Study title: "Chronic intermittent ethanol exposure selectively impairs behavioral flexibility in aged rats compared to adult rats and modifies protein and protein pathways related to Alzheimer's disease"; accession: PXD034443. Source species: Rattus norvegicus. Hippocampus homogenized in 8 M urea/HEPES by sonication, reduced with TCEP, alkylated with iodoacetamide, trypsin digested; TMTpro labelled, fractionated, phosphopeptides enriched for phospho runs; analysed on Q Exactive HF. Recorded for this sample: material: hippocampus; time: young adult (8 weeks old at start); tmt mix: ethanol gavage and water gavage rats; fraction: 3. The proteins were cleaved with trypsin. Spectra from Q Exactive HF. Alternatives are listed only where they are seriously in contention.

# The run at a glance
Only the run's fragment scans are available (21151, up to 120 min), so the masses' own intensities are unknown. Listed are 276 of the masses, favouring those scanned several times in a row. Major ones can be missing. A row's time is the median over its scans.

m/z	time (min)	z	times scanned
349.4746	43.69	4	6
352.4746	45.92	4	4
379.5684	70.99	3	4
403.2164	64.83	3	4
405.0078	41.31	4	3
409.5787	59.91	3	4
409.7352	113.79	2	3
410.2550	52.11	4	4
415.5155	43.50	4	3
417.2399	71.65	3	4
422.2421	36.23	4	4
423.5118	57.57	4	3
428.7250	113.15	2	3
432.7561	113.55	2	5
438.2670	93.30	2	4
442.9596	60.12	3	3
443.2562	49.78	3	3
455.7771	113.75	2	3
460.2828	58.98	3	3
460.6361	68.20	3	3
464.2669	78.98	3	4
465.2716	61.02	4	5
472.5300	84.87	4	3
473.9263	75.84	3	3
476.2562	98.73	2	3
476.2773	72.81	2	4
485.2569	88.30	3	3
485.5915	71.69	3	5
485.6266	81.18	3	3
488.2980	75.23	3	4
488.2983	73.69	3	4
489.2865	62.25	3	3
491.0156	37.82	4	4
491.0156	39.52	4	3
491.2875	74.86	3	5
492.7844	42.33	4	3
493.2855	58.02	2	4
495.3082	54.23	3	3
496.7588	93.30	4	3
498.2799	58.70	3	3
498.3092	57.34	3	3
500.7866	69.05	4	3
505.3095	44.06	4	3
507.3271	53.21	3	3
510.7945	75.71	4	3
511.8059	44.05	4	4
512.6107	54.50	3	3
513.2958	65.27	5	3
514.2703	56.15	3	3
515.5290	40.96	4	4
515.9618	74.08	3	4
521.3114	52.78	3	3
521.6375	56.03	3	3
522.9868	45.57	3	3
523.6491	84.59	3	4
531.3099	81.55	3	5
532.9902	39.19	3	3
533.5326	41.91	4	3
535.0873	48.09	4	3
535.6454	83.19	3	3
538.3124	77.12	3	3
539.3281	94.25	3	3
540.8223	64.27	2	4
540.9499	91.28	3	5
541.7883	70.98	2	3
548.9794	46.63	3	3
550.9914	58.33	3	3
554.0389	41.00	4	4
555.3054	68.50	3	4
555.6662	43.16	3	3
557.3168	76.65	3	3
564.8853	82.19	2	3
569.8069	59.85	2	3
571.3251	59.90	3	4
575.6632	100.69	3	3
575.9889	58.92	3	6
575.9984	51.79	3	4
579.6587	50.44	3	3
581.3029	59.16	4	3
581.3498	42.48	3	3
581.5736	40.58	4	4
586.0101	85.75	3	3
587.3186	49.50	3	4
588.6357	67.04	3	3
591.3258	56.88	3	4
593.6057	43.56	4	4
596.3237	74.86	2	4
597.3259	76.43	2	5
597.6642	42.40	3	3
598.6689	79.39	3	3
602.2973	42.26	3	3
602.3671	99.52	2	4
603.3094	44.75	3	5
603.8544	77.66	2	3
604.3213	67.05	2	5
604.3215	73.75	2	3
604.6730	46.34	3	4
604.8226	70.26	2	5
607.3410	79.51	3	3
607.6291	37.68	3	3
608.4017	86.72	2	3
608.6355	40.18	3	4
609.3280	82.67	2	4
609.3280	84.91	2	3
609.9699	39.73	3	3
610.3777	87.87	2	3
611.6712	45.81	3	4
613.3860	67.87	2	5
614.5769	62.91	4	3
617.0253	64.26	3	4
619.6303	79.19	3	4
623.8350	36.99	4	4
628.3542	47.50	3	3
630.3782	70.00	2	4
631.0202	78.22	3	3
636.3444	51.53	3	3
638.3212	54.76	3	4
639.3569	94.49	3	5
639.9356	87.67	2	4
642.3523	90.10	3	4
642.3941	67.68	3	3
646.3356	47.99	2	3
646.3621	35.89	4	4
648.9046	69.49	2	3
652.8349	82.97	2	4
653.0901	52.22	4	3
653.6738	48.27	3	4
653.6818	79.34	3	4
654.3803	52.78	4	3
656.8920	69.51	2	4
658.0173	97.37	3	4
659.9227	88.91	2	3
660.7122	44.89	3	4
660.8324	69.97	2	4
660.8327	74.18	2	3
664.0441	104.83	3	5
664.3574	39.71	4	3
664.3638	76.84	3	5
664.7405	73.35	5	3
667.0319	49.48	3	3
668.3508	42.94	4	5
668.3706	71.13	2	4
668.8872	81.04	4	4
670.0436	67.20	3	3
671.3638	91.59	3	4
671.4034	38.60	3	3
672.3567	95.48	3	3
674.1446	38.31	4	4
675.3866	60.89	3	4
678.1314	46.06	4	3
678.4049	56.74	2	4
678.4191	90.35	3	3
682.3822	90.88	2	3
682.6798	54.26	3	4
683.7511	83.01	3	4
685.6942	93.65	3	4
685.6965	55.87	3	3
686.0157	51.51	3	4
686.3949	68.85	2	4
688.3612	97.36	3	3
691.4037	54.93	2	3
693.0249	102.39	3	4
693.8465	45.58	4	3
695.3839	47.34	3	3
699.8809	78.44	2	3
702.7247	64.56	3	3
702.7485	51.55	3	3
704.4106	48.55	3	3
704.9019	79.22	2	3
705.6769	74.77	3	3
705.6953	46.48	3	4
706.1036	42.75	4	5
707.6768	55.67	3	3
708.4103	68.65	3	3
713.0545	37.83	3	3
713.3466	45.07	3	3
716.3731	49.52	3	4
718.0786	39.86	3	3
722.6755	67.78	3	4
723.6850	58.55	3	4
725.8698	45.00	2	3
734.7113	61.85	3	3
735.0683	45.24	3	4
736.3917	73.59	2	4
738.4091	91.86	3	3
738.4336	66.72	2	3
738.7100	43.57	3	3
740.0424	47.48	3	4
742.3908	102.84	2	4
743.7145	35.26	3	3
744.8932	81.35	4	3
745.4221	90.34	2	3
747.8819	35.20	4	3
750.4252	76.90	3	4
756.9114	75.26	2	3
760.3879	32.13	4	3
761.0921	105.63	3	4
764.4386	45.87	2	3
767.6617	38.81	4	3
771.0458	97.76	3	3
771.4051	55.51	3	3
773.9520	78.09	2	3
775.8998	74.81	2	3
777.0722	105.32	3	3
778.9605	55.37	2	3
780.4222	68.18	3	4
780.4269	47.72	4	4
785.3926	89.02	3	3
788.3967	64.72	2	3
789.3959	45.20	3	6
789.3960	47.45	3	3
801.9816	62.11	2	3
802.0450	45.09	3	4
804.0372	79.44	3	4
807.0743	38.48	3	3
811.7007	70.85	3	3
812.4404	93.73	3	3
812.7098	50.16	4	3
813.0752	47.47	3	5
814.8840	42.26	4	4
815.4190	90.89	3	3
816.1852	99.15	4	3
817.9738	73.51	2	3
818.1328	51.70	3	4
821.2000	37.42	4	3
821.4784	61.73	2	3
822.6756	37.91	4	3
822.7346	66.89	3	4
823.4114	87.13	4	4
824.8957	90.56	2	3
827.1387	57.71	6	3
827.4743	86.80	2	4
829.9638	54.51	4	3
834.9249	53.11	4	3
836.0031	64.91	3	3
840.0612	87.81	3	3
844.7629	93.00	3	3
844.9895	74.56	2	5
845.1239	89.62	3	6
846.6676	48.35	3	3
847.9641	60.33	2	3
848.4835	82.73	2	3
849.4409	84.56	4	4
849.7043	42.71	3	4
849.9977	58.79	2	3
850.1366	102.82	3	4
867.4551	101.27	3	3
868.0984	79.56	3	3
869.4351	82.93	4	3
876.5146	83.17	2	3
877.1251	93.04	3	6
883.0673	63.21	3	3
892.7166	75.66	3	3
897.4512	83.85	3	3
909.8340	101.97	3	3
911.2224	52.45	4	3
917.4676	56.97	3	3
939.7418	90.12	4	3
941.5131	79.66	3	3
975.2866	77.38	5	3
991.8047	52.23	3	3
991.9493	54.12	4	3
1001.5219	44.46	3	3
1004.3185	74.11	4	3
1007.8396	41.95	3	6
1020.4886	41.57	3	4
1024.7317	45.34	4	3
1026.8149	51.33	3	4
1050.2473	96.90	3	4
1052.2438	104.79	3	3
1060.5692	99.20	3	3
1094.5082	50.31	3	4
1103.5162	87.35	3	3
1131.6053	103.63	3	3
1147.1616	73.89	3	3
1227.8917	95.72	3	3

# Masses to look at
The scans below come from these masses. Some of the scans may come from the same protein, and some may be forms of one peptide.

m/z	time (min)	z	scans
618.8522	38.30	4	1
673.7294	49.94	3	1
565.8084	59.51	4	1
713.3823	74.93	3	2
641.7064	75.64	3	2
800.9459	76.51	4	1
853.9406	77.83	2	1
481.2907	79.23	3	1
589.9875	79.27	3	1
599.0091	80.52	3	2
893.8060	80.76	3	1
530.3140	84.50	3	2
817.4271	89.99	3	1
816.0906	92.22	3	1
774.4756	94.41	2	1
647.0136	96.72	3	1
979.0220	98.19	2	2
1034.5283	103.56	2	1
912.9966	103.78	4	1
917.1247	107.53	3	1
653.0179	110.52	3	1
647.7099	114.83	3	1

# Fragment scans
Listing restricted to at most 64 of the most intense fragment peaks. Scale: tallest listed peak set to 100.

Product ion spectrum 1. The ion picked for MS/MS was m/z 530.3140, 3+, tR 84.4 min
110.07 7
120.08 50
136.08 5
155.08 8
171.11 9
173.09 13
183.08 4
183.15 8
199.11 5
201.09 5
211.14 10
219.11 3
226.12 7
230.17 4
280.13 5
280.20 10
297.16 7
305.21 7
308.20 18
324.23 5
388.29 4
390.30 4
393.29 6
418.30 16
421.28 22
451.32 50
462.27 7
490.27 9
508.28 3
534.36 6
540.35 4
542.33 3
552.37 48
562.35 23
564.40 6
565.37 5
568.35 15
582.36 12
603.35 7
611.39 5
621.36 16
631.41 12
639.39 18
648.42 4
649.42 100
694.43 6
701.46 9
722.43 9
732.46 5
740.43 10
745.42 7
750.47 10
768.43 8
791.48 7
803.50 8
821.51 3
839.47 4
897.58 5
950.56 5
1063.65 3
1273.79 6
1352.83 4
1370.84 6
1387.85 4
Marked peaks: 120.08 is F immonium | 171.11 is internal-TP-CO | 173.09 is a2 | 183.08 is b2-H2O | 183.15 is internal-PI-CO | 199.11 is internal-TP | 201.09 is b2 | 211.14 is internal-PI | 219.11 is internal-FA | 280.13 is b3-H2O | 305.21 is whole tag | 308.20 is internal-PPI | 324.23 is internal-PII | 421.28 is internal-PPII | 451.32 is y1 | 490.27 is b5-H2O | 508.28 is b5 | 534.36 is y2-H2O | 542.33 is internal-PIIFA | 552.37 is y2 | 568.35 is internal-PPIIF | 603.35 is b6-H2O | 621.36 is b6 | 631.41 is y3-H2O | 639.39 is internal-PPIIFA | 649.42 is y3 | 732.46 is y4-H2O | 740.43 is a7 | 750.47 is y4 | 768.43 is b7 | 803.50 is y5-H2O | 821.51 is y5 | 839.47 is b8 | 950.56 is y6-H2O | 1063.65 is y7-H2O | 1273.79 is y9-H2O | 1370.84 is y10-H2O
Proposed sequence: EAPPIIFATPTK(+304.21)
ID confidence: secure
Alternatives: none

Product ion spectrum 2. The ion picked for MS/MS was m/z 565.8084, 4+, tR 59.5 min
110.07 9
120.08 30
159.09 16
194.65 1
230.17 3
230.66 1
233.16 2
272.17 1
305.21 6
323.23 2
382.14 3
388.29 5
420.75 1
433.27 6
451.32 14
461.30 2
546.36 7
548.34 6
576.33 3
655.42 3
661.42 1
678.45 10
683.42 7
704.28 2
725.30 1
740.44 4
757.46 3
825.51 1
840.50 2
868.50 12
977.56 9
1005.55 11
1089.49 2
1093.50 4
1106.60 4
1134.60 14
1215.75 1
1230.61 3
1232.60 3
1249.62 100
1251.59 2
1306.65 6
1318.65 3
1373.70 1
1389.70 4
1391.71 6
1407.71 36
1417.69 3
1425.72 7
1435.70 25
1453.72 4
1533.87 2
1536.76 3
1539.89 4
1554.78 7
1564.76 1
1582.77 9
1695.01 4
Marked peaks: 110.07 is H immonium | 120.08 is F immonium | 159.09 is W immonium | 305.21 is whole tag | 382.14 is internal-HED | 433.27 is b1 | 451.32 is y1 | 546.36 is b2 | 548.34 is y2-NH3 | 655.42 is a3 | 661.42 is y3-NH3 | 678.45 is y3 | 683.42 is b3 | 740.44 is b4 | 825.51 is y4 | 840.50 is a5 | 868.50 is b5 | 977.56 is a6 | 1005.55 is b6 | 1106.60 is a7 | 1134.60 is b7 | 1232.60 is b8-NH3 | 1249.62 is b8 | 1407.71 is a9 | 1417.69 is b9-H2O | 1435.70 is b9 | 1554.78 is a10 | 1564.76 is b10-H2O | 1582.77 is b10
Proposed sequence: (+304.21)-QLHGQHEDWFINK(+304.21)
ID confidence: secure
Alternatives: none

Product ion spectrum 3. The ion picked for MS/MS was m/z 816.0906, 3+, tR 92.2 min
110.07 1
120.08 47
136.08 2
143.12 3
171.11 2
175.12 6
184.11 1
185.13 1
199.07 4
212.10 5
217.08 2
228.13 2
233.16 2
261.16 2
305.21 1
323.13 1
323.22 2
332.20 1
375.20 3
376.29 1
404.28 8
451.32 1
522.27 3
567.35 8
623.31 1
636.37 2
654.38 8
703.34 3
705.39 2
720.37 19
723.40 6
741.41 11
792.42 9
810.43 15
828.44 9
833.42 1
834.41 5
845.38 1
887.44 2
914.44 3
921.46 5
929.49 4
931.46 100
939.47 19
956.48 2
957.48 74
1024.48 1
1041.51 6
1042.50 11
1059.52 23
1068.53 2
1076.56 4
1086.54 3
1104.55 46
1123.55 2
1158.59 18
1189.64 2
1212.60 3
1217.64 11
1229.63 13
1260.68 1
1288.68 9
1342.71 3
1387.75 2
Marked peaks: 120.08 is F immonium | 136.08 is Y immonium | 143.12 is internal-AV-CO | 171.11 is internal-AV | 175.12 is y1 | 184.11 is internal-PN-CO | 185.13 is internal-LA | 199.07 is internal-SE-H2O | 212.10 is internal-PN | 217.08 is internal-SE | 228.13 is internal-VQ | 233.16 is internal-FL-CO | 261.16 is internal-FL | 305.21 is whole tag | 332.20 is internal-FLA | 375.20 is y3 | 376.29 is a1 | 404.28 is b1 | 522.27 is y4 | 567.35 is b2 | 623.31 is y5 | 636.37 is b3-H2O | 654.38 is b3 | 703.34 is y6-NH3 | 720.37 is y6 | 723.40 is b4-H2O | 741.41 is b4 | 810.43 is b5-H2O | 828.44 is b5 | 834.41 is y7 | 914.44 is y8-NH3 | 929.49 is a6 | 931.46 is y8 | 939.47 is b6-H2O | 957.48 is b6 | 1041.51 is y9-H2O | 1042.50 is y9-NH3 | 1059.52 is y9 | 1076.56 is a7 | 1086.54 is b7-H2O | 1104.55 is b7 | 1158.59 is y10 | 1189.64 is a8 | 1212.60 is y11-NH3 | 1217.64 is b8 | 1229.63 is y11 | 1260.68 is a9 | 1288.68 is b9 | 1342.71 is y12 | 1387.75 is b10
Proposed sequence: (+304.21)-VYSSSEFLAVQPNPTFAER
ID confidence: secure
Alternatives: none

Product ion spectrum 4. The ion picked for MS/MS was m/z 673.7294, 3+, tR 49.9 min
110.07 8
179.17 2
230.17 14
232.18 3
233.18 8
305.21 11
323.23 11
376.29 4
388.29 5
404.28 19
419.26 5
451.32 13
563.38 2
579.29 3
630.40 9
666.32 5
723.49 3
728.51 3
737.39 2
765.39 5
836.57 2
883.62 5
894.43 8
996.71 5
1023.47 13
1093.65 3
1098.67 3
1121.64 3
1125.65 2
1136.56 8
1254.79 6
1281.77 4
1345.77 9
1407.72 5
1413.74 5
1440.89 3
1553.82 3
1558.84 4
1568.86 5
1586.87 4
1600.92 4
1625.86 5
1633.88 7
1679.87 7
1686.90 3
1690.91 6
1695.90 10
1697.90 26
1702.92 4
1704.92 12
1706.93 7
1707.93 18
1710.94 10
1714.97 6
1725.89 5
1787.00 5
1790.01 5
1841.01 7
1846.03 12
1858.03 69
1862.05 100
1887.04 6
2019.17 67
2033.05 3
Marked peaks: 305.21 is whole tag | 419.26 is b1 | 451.32 is y1 | 563.38 is y4++ | 579.29 is b2 | 666.32 is b3 | 737.39 is a4 | 765.39 is b4 | 883.62 is y2 | 894.43 is b5 | 996.71 is y3 | 1023.47 is b6 | 1136.56 is b7 | 1254.79 is y5 | 1440.89 is y7 | 1568.86 is b8 | 1600.92 is y8 | 2019.17 is prec
Proposed sequence: (+304.21)-NC(+57.02)SVEEIK(+304.21)K(+304.21)
ID confidence: probable
Alternatives: none

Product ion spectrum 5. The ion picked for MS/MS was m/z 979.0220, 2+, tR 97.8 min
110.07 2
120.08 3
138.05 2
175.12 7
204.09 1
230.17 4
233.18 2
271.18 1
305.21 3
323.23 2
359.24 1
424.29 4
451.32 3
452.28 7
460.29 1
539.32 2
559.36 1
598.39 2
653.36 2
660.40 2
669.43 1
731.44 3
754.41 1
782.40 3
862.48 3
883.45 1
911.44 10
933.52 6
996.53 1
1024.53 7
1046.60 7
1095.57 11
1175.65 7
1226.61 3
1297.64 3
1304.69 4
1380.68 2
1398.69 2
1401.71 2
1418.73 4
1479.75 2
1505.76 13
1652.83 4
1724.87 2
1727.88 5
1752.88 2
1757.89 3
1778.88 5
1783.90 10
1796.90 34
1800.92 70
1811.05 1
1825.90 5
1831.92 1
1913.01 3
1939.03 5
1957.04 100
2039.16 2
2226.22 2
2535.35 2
Marked peaks: 120.08 is F immonium | 175.12 is y1 | 271.18 is y2-NH3 | 305.21 is whole tag | 359.24 is y3 | 424.29 is a1 | 452.28 is b1 | 460.29 is y4 | 539.32 is b2 | 559.36 is y5 | 653.36 is b3 | 660.40 is y6 | 731.44 is y7 | 754.41 is a4 | 782.40 is b4 | 862.48 is y8 | 883.45 is a5 | 911.44 is b5 | 933.52 is y9 | 996.53 is a6 | 1024.53 is b6 | 1046.60 is y10 | 1095.57 is b7 | 1175.65 is y11 | 1226.61 is b8 | 1297.64 is b9 | 1304.69 is y12 | 1380.68 is b10-H2O | 1398.69 is b10 | 1401.71 is y13-NH3 | 1418.73 is y13 | 1479.75 is b11-H2O | 1505.76 is y14 | 1652.83 is b13-NH3 | 1957.04 is prec
Proposed sequence: (+304.21)-FSNEEIAMATVTALR
ID confidence: secure
Alternatives: none

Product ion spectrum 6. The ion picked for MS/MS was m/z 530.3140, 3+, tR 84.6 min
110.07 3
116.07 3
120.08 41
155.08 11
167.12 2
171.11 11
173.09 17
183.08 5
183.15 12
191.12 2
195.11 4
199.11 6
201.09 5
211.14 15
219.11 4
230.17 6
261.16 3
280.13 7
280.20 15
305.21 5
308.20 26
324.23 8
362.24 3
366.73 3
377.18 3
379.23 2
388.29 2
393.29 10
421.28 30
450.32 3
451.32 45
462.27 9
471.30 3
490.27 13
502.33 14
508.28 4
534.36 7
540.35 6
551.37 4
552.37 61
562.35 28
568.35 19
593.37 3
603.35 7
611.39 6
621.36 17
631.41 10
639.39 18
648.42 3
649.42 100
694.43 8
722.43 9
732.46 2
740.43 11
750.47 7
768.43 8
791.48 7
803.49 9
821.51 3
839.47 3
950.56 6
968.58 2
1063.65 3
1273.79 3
Same precursor as scan 1 and at about the same time. The peaks in common include that scan's b6, b7, b8, y1, y2, y3, y4 and y5.
Marked peaks: 120.08 is F immonium | 167.12 is internal-PP-CO | 171.11 is internal-TP-CO | 173.09 is a2 | 183.08 is b2-H2O | 183.15 is internal-PI-CO | 191.12 is internal-FA-CO | 195.11 is internal-PP | 199.11 is internal-TP | 201.09 is b2 | 211.14 is internal-PI | 219.11 is internal-FA | 261.16 is internal-IF | 280.13 is b3-H2O | 305.21 is whole tag | 308.20 is internal-PPI | 324.23 is internal-PII | 366.73 is y4-H2O++ | 377.18 is b4-H2O | 379.23 is internal-APPI | 421.28 is internal-PPII | 451.32 is y1 | 471.30 is internal-PIIF | 490.27 is b5-H2O | 508.28 is b5 | 534.36 is y2-H2O | 552.37 is y2 | 568.35 is internal-PPIIF | 593.37 is a6 | 603.35 is b6-H2O | 621.36 is b6 | 631.41 is y3-H2O | 639.39 is internal-PPIIFA | 649.42 is y3 | 732.46 is y4-H2O | 740.43 is a7 | 750.47 is y4 | 768.43 is b7 | 803.49 is y5-H2O | 821.51 is y5 | 839.47 is b8 | 950.56 is y6-H2O | 968.58 is y6 | 1063.65 is y7-H2O | 1273.79 is y9-H2O
Proposed sequence: EAPPIIFATPTK(+304.21)
ID confidence: secure
Alternatives: none

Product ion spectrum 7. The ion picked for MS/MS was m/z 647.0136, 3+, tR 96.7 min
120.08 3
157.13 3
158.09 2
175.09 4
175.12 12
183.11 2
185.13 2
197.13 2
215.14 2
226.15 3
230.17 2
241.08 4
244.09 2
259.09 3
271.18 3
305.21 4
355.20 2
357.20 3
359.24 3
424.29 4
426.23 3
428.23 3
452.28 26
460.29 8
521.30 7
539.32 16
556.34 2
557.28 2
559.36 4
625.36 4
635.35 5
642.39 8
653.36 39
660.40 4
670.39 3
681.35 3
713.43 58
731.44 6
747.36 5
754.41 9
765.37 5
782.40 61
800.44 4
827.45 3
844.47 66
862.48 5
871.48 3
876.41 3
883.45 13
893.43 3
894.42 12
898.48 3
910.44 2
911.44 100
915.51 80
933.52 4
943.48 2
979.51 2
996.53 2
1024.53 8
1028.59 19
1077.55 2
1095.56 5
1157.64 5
Marked peaks: no assignments
Proposed sequence: unassigned

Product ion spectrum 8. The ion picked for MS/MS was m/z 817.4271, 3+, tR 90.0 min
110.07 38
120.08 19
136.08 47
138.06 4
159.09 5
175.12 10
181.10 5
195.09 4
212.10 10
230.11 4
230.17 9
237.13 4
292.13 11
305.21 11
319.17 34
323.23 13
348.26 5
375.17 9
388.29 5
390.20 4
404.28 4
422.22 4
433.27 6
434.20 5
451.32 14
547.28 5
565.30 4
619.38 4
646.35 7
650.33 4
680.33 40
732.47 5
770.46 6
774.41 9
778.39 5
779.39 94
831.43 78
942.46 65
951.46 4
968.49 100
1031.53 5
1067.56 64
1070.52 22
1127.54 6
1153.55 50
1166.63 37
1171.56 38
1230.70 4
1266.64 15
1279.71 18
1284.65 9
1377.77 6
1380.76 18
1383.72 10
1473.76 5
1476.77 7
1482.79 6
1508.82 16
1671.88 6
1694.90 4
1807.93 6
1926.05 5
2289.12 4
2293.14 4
Marked peaks: 110.07 is H immonium | 136.08 is Y immonium | 175.12 is y1 | 195.09 is internal-HG | 212.10 is internal-QT-H2O | 230.11 is internal-QT | 237.13 is internal-VH | 292.13 is internal-YQ | 305.21 is whole tag | 319.17 is y3 | 422.22 is internal-VHGQ | 434.20 is y4 | 547.28 is y5 | 565.30 is b2 | 646.35 is y6 | 680.33 is b3 | 774.41 is y7 | 779.39 is b4 | 831.43 is y8 | 942.46 is b5 | 951.46 is y9-NH3 | 968.49 is y9 | 1067.56 is y10 | 1070.52 is b6 | 1153.55 is b7-H2O | 1166.63 is y11 | 1171.56 is b7 | 1266.64 is b8-H2O | 1279.71 is y12 | 1284.65 is b8 | 1380.76 is y13 | 1383.72 is b9 | 1482.79 is b10 | 1508.82 is y14 | 1671.88 is y15
Proposed sequence: (+304.21)-MEDVYQTLVVHGQVLDSGR
ID confidence: secure
Alternatives: none

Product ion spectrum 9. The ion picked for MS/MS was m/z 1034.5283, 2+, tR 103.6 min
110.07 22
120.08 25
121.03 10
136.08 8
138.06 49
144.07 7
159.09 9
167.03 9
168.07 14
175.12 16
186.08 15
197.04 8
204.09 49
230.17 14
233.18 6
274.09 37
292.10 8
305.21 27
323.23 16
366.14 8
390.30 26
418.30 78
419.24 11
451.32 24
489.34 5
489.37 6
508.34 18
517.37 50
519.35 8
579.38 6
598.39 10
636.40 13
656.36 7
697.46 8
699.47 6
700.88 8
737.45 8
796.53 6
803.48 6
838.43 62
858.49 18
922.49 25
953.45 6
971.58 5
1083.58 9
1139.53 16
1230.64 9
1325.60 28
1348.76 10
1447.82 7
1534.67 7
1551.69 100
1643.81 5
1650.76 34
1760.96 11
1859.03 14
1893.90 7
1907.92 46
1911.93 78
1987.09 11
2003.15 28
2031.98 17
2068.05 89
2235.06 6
Marked peaks: 120.08 is F immonium | 159.09 is W immonium | 175.12 is y1 | 305.21 is whole tag | 390.30 is a1 | 418.30 is b1 | 489.37 is a2 | 517.37 is b2 | 838.43 is y7 | 953.45 is y8 | 1139.53 is y9 | 1230.64 is b8 | 1325.60 is y11 | 1534.67 is y13-NH3 | 1551.69 is y13 | 1650.76 is y14 | 2068.05 is prec
Proposed sequence: (+304.21)-IVPEGEWDQFMGSLR
ID confidence: secure
Alternatives: none

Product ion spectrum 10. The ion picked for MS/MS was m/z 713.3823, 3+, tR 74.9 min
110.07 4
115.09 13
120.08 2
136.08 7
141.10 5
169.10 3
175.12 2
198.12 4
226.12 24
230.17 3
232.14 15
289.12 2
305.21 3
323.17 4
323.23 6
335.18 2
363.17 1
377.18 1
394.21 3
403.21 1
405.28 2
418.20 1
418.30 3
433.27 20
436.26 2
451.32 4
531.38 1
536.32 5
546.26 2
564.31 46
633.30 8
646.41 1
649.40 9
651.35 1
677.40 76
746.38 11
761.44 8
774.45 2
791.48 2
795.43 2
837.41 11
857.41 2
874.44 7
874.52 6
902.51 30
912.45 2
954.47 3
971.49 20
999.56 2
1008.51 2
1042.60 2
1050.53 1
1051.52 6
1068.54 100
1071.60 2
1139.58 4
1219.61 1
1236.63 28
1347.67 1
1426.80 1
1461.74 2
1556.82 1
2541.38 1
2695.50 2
Marked peaks: 141.10 is internal-PA-CO | 169.10 is internal-PA | 175.12 is y1 | 198.12 is internal-PQ-CO | 226.12 is internal-PQ | 232.14 is y2 | 305.21 is whole tag | 323.17 is internal-PQP | 394.21 is internal-PQPA | 405.28 is a1 | 418.20 is y4 | 433.27 is b1 | 436.26 is internal-LPQP | 536.32 is a2 | 546.26 is y5 | 564.31 is b2 | 633.30 is y6 | 649.40 is a3 | 651.35 is internal-PPQLSQ | 677.40 is b3 | 746.38 is y7 | 774.45 is b4 | 857.41 is y8-NH3 | 874.44 is y8 | 874.52 is a5 | 902.51 is b5 | 954.47 is y9-NH3 | 971.49 is y9 | 999.56 is b6 | 1050.53 is y10-H2O | 1051.52 is y10-NH3 | 1068.54 is y10 | 1139.58 is y11 | 1219.61 is y12-NH3 | 1236.63 is y12 | 1347.67 is y13-NH3 | 1461.74 is y14 | 1556.82 is y15-H2O
Proposed sequence: (+304.21)-QMLPQPAPPQLSQADGR
ID confidence: secure
Alternatives: none

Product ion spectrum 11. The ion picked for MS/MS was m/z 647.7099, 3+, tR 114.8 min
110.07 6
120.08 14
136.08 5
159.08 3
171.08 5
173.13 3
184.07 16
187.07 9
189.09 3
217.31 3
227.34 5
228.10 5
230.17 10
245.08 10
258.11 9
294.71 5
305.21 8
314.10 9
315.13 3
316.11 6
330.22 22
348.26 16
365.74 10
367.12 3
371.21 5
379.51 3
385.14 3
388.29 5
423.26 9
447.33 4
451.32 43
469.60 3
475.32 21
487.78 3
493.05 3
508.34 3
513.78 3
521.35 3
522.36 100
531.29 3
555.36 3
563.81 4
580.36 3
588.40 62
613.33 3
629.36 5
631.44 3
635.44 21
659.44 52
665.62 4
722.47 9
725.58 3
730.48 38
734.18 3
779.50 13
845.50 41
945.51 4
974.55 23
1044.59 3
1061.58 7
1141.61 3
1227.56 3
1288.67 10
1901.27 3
Marked peaks: 159.08 is internal-TG | 171.08 is internal-ST-H2O | 187.07 is internal-AD | 189.09 is internal-ST | 245.08 is internal-DE | 258.11 is internal-AAD | 305.21 is whole tag | 316.11 is internal-ADE | 447.33 is a2 | 451.32 is y1 | 475.32 is b2 | 522.36 is y2 | 588.40 is b3 | 631.44 is a4 | 635.44 is y3 | 659.44 is b4 | 722.47 is y4 | 730.48 is b5 | 779.50 is y5 | 845.50 is b6 | 974.55 is b7 | 1061.58 is b8 | 1288.67 is b11-H2O
Proposed sequence: (+304.21)-GILAADESTGSIAK(+304.21)
ID confidence: secure
Alternatives: none

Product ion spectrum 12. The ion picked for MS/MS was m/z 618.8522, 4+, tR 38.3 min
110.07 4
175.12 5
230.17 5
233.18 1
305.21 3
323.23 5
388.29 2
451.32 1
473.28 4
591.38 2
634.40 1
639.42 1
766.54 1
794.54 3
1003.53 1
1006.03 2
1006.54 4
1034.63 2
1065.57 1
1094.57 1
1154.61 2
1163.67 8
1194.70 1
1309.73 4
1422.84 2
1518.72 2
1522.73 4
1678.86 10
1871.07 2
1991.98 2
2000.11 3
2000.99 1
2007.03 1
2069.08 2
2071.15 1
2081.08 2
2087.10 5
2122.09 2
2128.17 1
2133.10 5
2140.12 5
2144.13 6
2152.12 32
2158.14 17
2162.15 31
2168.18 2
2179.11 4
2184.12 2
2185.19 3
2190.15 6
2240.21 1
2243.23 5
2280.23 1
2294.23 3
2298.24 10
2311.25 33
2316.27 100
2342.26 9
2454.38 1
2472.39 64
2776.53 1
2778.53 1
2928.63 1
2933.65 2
Marked peaks: 175.12 is y1 | 305.21 is whole tag | 473.28 is y5 | 766.54 is a2 | 794.54 is b2 | 1034.63 is y7 | 1163.67 is y8 | 1194.70 is b6 | 1309.73 is b7 | 1678.86 is y13 | 1871.07 is b9 | 2000.11 is b10 | 2071.15 is b11 | 2128.17 is b12 | 2168.18 is b13-NH3 | 2185.19 is b13 | 2472.39 is prec
Proposed sequence: (+304.21)-GK(+304.21)PSSEDEK(+304.21)EAGGLR
ID confidence: probable
Alternatives: none

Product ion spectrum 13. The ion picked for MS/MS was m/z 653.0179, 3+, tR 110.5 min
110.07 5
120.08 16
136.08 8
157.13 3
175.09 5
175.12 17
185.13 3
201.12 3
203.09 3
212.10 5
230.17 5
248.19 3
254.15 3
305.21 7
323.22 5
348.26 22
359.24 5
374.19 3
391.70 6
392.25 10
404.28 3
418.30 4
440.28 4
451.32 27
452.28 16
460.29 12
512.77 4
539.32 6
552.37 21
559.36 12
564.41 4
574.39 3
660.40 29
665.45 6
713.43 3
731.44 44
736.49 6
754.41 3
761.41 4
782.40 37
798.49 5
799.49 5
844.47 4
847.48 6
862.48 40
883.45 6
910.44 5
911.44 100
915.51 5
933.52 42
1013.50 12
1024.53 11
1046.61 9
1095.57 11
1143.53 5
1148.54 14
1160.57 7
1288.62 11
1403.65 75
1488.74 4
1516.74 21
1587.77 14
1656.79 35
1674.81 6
The same neutral mass as scan 5, in a different charge state, but 13 min later. Recurring here: scan 5's y3, y4, y5, y6, y7, y8, y9 and y10.
Marked peaks: 120.08 is F immonium | 157.13 is internal-IA-CO | 175.09 is internal-AM-CO | 175.12 is y1 | 185.13 is internal-IA | 201.12 is internal-TV | 203.09 is internal-AM | 305.21 is whole tag | 359.24 is y3 | 452.28 is b1 | 460.29 is y4 | 539.32 is b2 | 559.36 is y5 | 660.40 is y6 | 713.43 is y7-H2O | 731.44 is y7 | 754.41 is a4 | 782.40 is b4 | 844.47 is y8-H2O | 862.48 is y8 | 883.45 is a5 | 911.44 is b5 | 915.51 is y9-H2O | 933.52 is y9 | 1024.53 is b6 | 1046.61 is y10 | 1095.57 is b7 | 1488.74 is y14-NH3
Proposed sequence: (+304.21)-FSNEEIAMATVTALR
ID confidence: secure
Alternatives: none

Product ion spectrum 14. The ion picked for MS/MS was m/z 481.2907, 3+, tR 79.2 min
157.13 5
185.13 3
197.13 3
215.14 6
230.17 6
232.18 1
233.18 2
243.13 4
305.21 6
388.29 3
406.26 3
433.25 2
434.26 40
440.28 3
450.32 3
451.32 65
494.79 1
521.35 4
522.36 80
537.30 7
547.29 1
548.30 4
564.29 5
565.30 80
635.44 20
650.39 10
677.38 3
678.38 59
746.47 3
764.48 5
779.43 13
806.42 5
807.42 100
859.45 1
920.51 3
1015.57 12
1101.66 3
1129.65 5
Marked peaks: 157.13 is internal-LA-CO | 185.13 is internal-LA | 215.14 is internal-LE-CO | 243.13 is internal-LE | 305.21 is whole tag | 406.26 is a1 | 434.26 is b1 | 451.32 is y1 | 522.36 is y2 | 537.30 is a2 | 547.29 is b2-H2O | 565.30 is b2 | 635.44 is y3 | 650.39 is a3 | 678.38 is b3 | 746.47 is y4-H2O | 764.48 is y4 | 779.43 is a4 | 807.42 is b4 | 920.51 is b5
Proposed sequence: (+304.21)-EMLELAK(+304.21)
ID confidence: secure
Alternatives: none

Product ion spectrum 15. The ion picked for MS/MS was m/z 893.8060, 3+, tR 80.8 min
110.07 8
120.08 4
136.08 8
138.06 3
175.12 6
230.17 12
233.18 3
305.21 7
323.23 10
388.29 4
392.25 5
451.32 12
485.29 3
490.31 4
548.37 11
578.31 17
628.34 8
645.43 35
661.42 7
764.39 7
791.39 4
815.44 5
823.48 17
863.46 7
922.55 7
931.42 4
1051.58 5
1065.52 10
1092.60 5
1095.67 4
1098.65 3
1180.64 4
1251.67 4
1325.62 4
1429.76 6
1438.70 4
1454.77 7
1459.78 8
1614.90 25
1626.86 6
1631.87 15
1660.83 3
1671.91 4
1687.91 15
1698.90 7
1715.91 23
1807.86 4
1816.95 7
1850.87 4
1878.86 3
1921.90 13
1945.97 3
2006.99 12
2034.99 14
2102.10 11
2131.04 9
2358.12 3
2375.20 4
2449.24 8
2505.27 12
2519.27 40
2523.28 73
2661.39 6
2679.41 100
Marked peaks: 305.21 is whole tag | 392.25 is b1 | 451.32 is y1 | 548.37 is y2 | 578.31 is b3 | 645.43 is y3 | 764.39 is b4 | 863.46 is b5 | 1065.52 is b7 | 1098.65 is y7 | 1614.90 is y11 | 1807.86 is b13 | 1816.95 is y13 | 1921.90 is b14 | 2006.99 is a15 | 2034.99 is b15 | 2102.10 is y15 | 2679.41 is prec
Proposed sequence: (+304.21)-SADWVSDWSSRPENIPPK(+304.21)
ID confidence: secure
Alternatives: none

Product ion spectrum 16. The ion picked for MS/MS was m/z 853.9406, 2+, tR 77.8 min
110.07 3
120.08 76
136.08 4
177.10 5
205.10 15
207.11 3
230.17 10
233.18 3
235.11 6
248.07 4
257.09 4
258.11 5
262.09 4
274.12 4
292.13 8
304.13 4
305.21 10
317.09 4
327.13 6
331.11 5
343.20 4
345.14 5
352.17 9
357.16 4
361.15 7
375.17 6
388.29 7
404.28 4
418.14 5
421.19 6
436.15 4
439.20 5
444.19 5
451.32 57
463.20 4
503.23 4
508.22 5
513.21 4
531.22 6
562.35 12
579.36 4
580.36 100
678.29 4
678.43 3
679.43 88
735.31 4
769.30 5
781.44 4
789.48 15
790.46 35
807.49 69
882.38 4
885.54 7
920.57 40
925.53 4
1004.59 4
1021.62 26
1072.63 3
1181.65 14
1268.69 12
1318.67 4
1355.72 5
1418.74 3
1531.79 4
Marked peaks: 120.08 is F immonium | 177.10 is a2 | 205.10 is b2 | 207.11 is internal-FS-CO | 235.11 is internal-FS | 248.07 is internal-SC(+57.02) | 262.09 is internal-C(+57.02)T | 274.12 is internal-GFS-H2O | 292.13 is internal-GFS | 305.21 is whole tag | 343.20 is internal-TLQ | 352.17 is b3 | 421.19 is b4-H2O | 436.15 is internal-SSC(+57.02)T | 439.20 is b4 | 451.32 is y1 | 503.23 is internal-C(+57.02)TLQ | 508.22 is b5-H2O | 562.35 is y2-H2O | 580.36 is y2 | 679.43 is y3 | 769.30 is b7-H2O | 789.48 is y4-H2O | 790.46 is y4-NH3 | 807.49 is y4 | 882.38 is b8-H2O | 920.57 is y5 | 1004.59 is y6-NH3 | 1021.62 is y6 | 1181.65 is y7 | 1268.69 is y8 | 1355.72 is y9
Proposed sequence: FGFSSC(+57.02)TLQVEK(+304.21)
ID confidence: secure
Alternatives: none

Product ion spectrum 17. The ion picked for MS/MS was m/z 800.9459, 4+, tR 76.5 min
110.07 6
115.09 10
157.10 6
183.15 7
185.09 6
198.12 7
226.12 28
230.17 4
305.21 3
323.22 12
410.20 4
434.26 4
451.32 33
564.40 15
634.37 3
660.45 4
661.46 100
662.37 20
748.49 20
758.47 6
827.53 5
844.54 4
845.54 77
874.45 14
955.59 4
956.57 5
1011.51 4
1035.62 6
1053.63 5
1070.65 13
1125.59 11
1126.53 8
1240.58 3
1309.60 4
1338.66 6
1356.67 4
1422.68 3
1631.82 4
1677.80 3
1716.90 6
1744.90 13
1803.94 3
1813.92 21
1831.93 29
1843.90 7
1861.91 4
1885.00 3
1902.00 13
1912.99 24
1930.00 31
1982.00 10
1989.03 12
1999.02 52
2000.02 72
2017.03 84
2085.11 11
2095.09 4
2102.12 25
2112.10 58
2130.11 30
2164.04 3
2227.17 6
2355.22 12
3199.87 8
Marked peaks: no assignments
Proposed sequence: not identified

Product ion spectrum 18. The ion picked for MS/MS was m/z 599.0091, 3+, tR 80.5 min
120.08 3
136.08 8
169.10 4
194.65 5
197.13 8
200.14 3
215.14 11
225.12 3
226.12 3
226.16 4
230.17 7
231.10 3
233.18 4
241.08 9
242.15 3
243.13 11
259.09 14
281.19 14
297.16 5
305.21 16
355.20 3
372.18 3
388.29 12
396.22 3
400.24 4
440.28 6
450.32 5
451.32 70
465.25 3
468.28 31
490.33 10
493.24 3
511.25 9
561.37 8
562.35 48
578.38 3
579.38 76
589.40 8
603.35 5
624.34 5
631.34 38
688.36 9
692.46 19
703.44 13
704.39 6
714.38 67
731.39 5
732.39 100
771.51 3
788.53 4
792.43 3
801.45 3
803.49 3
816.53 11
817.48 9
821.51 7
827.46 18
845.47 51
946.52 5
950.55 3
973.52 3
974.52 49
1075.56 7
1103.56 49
Marked peaks: 136.08 is Y immonium | 197.13 is internal-TL-H2O | 215.14 is internal-TL | 225.12 is internal-LE-H2O | 226.16 is y1++ | 231.10 is internal-EE-CO | 241.08 is internal-EE-H2O | 242.15 is internal-IQ | 243.13 is internal-LE | 259.09 is internal-EE | 305.21 is whole tag | 372.18 is internal-LEE | 440.28 is a1 | 451.32 is y1 | 468.28 is b1 | 561.37 is y2-H2O | 562.35 is y2-NH3 | 579.38 is y2 | 603.35 is a2 | 631.34 is b2 | 692.46 is y3 | 704.39 is a3 | 714.38 is b3-H2O | 732.39 is b3 | 803.49 is y4-H2O | 817.48 is a4 | 821.51 is y4 | 827.46 is b4-H2O | 845.47 is b4 | 946.52 is a5 | 950.55 is y5 | 974.52 is b5 | 1075.56 is a6 | 1103.56 is b6
Proposed sequence: (+304.21)-YYTLEEIQK(+304.21)
ID confidence: secure
Alternatives: none

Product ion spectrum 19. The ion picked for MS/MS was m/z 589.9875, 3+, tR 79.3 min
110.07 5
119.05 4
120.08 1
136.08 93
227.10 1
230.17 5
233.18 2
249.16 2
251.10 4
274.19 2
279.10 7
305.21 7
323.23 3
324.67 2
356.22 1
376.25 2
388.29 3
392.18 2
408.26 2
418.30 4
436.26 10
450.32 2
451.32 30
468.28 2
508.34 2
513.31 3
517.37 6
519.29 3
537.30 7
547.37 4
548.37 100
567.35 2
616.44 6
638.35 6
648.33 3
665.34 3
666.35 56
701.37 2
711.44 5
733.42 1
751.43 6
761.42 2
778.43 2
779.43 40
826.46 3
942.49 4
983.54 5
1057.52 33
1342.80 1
Marked peaks: 136.08 is Y immonium | 251.10 is internal-YD-CO | 279.10 is internal-YD | 305.21 is whole tag | 356.22 is y3++ | 392.18 is internal-LYD | 408.26 is a1 | 436.26 is b1 | 451.32 is y1 | 519.29 is b2-H2O | 537.30 is b2 | 548.37 is y2 | 638.35 is a3 | 648.33 is b3-H2O | 666.35 is b3 | 711.44 is y3 | 751.43 is a4 | 761.42 is b4-H2O | 779.43 is b4 | 826.46 is y4 | 942.49 is b5 | 1057.52 is b6
Proposed sequence: (+304.21)-MTELYDYPK(+304.21)
ID confidence: secure
Alternatives: none

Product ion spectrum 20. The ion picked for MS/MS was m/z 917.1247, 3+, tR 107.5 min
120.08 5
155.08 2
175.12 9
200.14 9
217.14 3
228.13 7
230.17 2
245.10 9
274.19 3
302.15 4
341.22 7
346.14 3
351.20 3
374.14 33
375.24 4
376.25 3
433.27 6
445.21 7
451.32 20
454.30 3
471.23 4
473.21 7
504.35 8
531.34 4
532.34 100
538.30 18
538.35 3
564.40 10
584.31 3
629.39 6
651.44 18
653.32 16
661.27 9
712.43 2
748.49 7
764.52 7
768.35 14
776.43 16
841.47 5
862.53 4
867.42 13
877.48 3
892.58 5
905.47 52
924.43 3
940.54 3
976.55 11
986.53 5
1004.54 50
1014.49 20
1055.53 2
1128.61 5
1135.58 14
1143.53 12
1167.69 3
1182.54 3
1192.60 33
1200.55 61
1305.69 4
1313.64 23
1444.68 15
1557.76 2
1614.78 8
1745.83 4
Marked peaks: 120.08 is F immonium | 175.12 is y1 | 245.10 is internal-PM(+15.99) | 274.19 is y2 | 302.15 is internal-MGL | 374.14 is internal-PM(+15.99)E | 375.24 is y3 | 376.25 is b1 | 433.27 is b2 | 473.21 is internal-VPM(+15.99)E | 504.35 is a3 | 532.34 is b3 | 538.30 is y4 | 629.39 is b4 | 653.32 is y5 | 661.27 is internal-PM(+15.99)EVMG | 712.43 is b5-CH4SO | 768.35 is y6 | 776.43 is b5 | 841.47 is b6-CH4SO | 867.42 is y7 | 877.48 is a6 | 905.47 is b6 | 940.54 is b7-CH4SO | 976.55 is a7 | 986.53 is b7-H2O | 1004.54 is b7 | 1014.49 is y8 | 1128.61 is b9-CH4SO | 1135.58 is b8 | 1143.53 is y9 | 1182.54 is y10-H2O | 1192.60 is b9 | 1200.55 is y10 | 1305.69 is b10 | 1313.64 is y11 | 1444.68 is y12 | 1557.76 is y13 | 1614.78 is y14 | 1745.83 is y15
Proposed sequence: (+304.21)-AGVPM(+15.99)EVMGLMLGEFVDDYTVR
ID confidence: secure
Alternatives: none

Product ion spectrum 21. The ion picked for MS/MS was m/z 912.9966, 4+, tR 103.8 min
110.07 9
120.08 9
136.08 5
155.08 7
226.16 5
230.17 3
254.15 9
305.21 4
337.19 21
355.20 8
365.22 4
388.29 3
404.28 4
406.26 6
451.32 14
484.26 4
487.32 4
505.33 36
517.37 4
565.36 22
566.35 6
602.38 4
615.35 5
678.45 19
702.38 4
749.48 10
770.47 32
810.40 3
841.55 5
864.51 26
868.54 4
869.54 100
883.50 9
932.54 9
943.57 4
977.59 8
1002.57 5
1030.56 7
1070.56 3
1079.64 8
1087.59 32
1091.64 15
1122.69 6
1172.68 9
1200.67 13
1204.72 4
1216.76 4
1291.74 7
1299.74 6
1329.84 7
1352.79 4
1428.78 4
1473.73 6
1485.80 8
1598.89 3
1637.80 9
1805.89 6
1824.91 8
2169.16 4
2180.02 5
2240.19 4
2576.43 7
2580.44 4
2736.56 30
Marked peaks: 120.08 is F immonium | 155.08 is internal-PG | 254.15 is internal-VPG | 305.21 is whole tag | 355.20 is internal-PGVT | 365.22 is internal-VPPA | 406.26 is b1 | 451.32 is y1 | 487.32 is b2-H2O | 505.33 is b2 | 565.36 is y2 | 602.38 is b3 | 615.35 is internal-PGVTFL | 678.45 is y3 | 749.48 is y4 | 770.47 is b5 | 841.55 is a6 | 864.51 is y5 | 869.54 is b6 | 977.59 is y6 | 1091.64 is y7 | 1122.69 is b9 | 1204.72 is y8 | 1291.74 is y9 | 1352.79 is b11-H2O
Proposed sequence: (+304.21)-TVPPAVPGVTFLSGGQSEEEASINLN(+0.98)AINK(+304.21)
ID confidence: secure
Alternatives: none

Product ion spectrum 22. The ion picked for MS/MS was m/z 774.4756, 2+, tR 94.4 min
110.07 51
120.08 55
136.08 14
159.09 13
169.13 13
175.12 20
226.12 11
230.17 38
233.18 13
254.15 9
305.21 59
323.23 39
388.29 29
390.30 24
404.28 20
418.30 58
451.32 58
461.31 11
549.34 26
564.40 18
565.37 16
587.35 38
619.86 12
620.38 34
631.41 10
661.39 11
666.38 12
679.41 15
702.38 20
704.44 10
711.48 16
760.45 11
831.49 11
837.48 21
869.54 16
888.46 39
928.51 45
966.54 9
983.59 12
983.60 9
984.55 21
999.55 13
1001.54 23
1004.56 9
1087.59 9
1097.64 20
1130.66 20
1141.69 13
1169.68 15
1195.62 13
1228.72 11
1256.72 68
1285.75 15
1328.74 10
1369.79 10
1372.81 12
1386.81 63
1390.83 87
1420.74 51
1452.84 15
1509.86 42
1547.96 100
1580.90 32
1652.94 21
Marked peaks: 120.08 is F immonium | 305.21 is whole tag | 390.30 is a1 | 418.30 is b1 | 451.32 is y1 | 564.40 is y2 | 565.37 is b2 | 679.41 is b3 | 711.48 is y3 | 837.48 is b5 | 869.54 is y5 | 966.54 is b6-H2O | 983.59 is y6 | 984.55 is b6 | 1097.64 is b7 | 1130.66 is y7
Proposed sequence: (+304.21)-LFNGTFLK(+304.21)
ID confidence: secure
Alternatives: none

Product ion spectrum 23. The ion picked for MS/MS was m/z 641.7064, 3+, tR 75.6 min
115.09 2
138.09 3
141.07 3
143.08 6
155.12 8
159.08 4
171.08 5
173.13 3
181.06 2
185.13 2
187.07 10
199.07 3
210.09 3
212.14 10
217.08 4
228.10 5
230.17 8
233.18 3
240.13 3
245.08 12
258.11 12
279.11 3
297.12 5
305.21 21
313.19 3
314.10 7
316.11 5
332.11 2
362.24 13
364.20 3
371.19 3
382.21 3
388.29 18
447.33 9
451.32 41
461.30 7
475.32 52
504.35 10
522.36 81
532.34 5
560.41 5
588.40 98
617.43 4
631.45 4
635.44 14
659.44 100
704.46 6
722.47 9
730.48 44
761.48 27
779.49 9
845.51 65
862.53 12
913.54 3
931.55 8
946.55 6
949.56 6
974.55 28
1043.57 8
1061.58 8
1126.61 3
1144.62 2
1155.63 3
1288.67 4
Against scan 11, the neutral mass is about 18.01 Da lighter. The peaks in common include that scan's b6, b7, b8, y1, y2, y3, y4 and y5.
Marked peaks: 115.09 is internal-AA-CO | 141.07 is internal-T(-18.01)G | 143.08 is internal-AA | 159.08 is internal-AD-CO | 171.08 is internal-ST(-18.01) | 185.13 is internal-LA | 187.07 is internal-AD | 199.07 is internal-ES-H2O | 210.09 is internal-ST(-18.01)G-H2O | 217.08 is internal-ES | 228.10 is internal-ST(-18.01)G | 245.08 is internal-DE | 258.11 is internal-AAD | 305.21 is whole tag | 314.10 is internal-DES-H2O | 316.11 is internal-ADE | 332.11 is internal-DES | 362.24 is b1 | 371.19 is internal-LAAD | 447.33 is a2 | 451.32 is y1 | 475.32 is b2 | 504.35 is y2-H2O | 522.36 is y2 | 560.41 is a3 | 588.40 is b3 | 617.43 is y3-H2O | 631.45 is a4 | 635.44 is y3 | 659.44 is b4 | 704.46 is y4-H2O | 722.47 is y4 | 730.48 is b5 | 761.48 is y5-H2O | 779.49 is y5 | 845.51 is b6 | 862.53 is y6 | 931.55 is y7-H2O | 946.55 is a7 | 949.56 is y7 | 974.55 is b7 | 1043.57 is b8-H2O | 1061.58 is b8 | 1126.61 is b9-H2O | 1144.62 is b9 | 1288.67 is b11
Proposed sequence: (+304.21)-GILAADEST(-18.01)GSIAK(+304.21)
ID confidence: probable
Alternatives: none

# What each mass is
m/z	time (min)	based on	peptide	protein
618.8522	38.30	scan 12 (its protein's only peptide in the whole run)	(+304.21)-GK(+304.21)PSSEDEK(+304.21)EAGGLR	Slc39a7 (rests on one peptide)
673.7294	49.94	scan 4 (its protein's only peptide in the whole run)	(+304.21)-NC(+57.02)SVEEIK(+304.21)K(+304.21)	Caap1 (rests on one peptide)
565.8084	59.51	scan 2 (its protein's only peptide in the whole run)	(+304.21)-QLHGQHEDWFINK(+304.21)	Dguok (rests on one peptide)
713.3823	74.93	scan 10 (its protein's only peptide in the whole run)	(+304.21)-QMLPQPAPPQLSQADGR	Ttbk1 (rests on one peptide)
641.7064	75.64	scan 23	(+304.21)-GILAADEST(-18.01)GSIAK(+304.21)	Aldoa
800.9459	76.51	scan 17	not assigned	-
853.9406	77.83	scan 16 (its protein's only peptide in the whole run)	FGFSSC(+57.02)TLQVEK(+304.21)	Slc30a3 (rests on one peptide)
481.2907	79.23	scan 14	(+304.21)-EMLELAK(+304.21)	Psmd14
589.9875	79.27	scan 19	(+304.21)-MTELYDYPK(+304.21)	Prep
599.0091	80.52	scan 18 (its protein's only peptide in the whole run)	(+304.21)-YYTLEEIQK(+304.21)	Cyb5a (rests on one peptide)
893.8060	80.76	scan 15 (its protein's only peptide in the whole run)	(+304.21)-SADWVSDWSSRPENIPPK(+304.21)	Bnip3l (rests on one peptide)
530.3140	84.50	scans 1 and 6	EAPPIIFATPTK(+304.21)	Cytochrome c oxidase subunit 7A2-like, mitochondrial (A6H9M3)
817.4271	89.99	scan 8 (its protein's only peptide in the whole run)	(+304.21)-MEDVYQTLVVHGQVLDSGR	Bcar1 (rests on one peptide)
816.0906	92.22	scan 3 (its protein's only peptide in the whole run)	(+304.21)-VYSSSEFLAVQPNPTFAER	Mast3 (rests on one peptide)
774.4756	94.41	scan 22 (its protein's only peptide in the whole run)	(+304.21)-LFNGTFLK(+304.21)	Ccz1 (rests on one peptide)
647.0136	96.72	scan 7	not assigned	-
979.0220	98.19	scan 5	(+304.21)-FSNEEIAMATVTALR	Aldoa
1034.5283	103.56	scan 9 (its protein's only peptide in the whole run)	(+304.21)-IVPEGEWDQFMGSLR	Nsun2 (rests on one peptide)
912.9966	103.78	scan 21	(+304.21)-TVPPAVPGVTFLSGGQSEEEASINLN(+0.98)AINK(+304.21)	Aldoa
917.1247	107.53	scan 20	(+304.21)-AGVPM(+15.99)EVMGLMLGEFVDDYTVR	Psmd14
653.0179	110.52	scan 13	(+304.21)-FSNEEIAMATVTALR	Aldoa
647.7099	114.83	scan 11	(+304.21)-GILAADESTGSIAK(+304.21)	Aldoa

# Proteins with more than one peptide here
- Scans 5, 11, 13, 21 and 23: 3 peptides of Fructose-bisphosphate aldolase A (Aldoa, P05065). These scans cover residues 29-42, 244-258 and 260-289 of its 364 residues.
- Scans 14 and 20: 2 peptides of Proteasome (Prosome, macropain) 26S subunit, non-ATPase, 14 (Psmd14, A0A0G2JZJ1). These scans cover residues 47-68 and 247-253 of its 310 residues.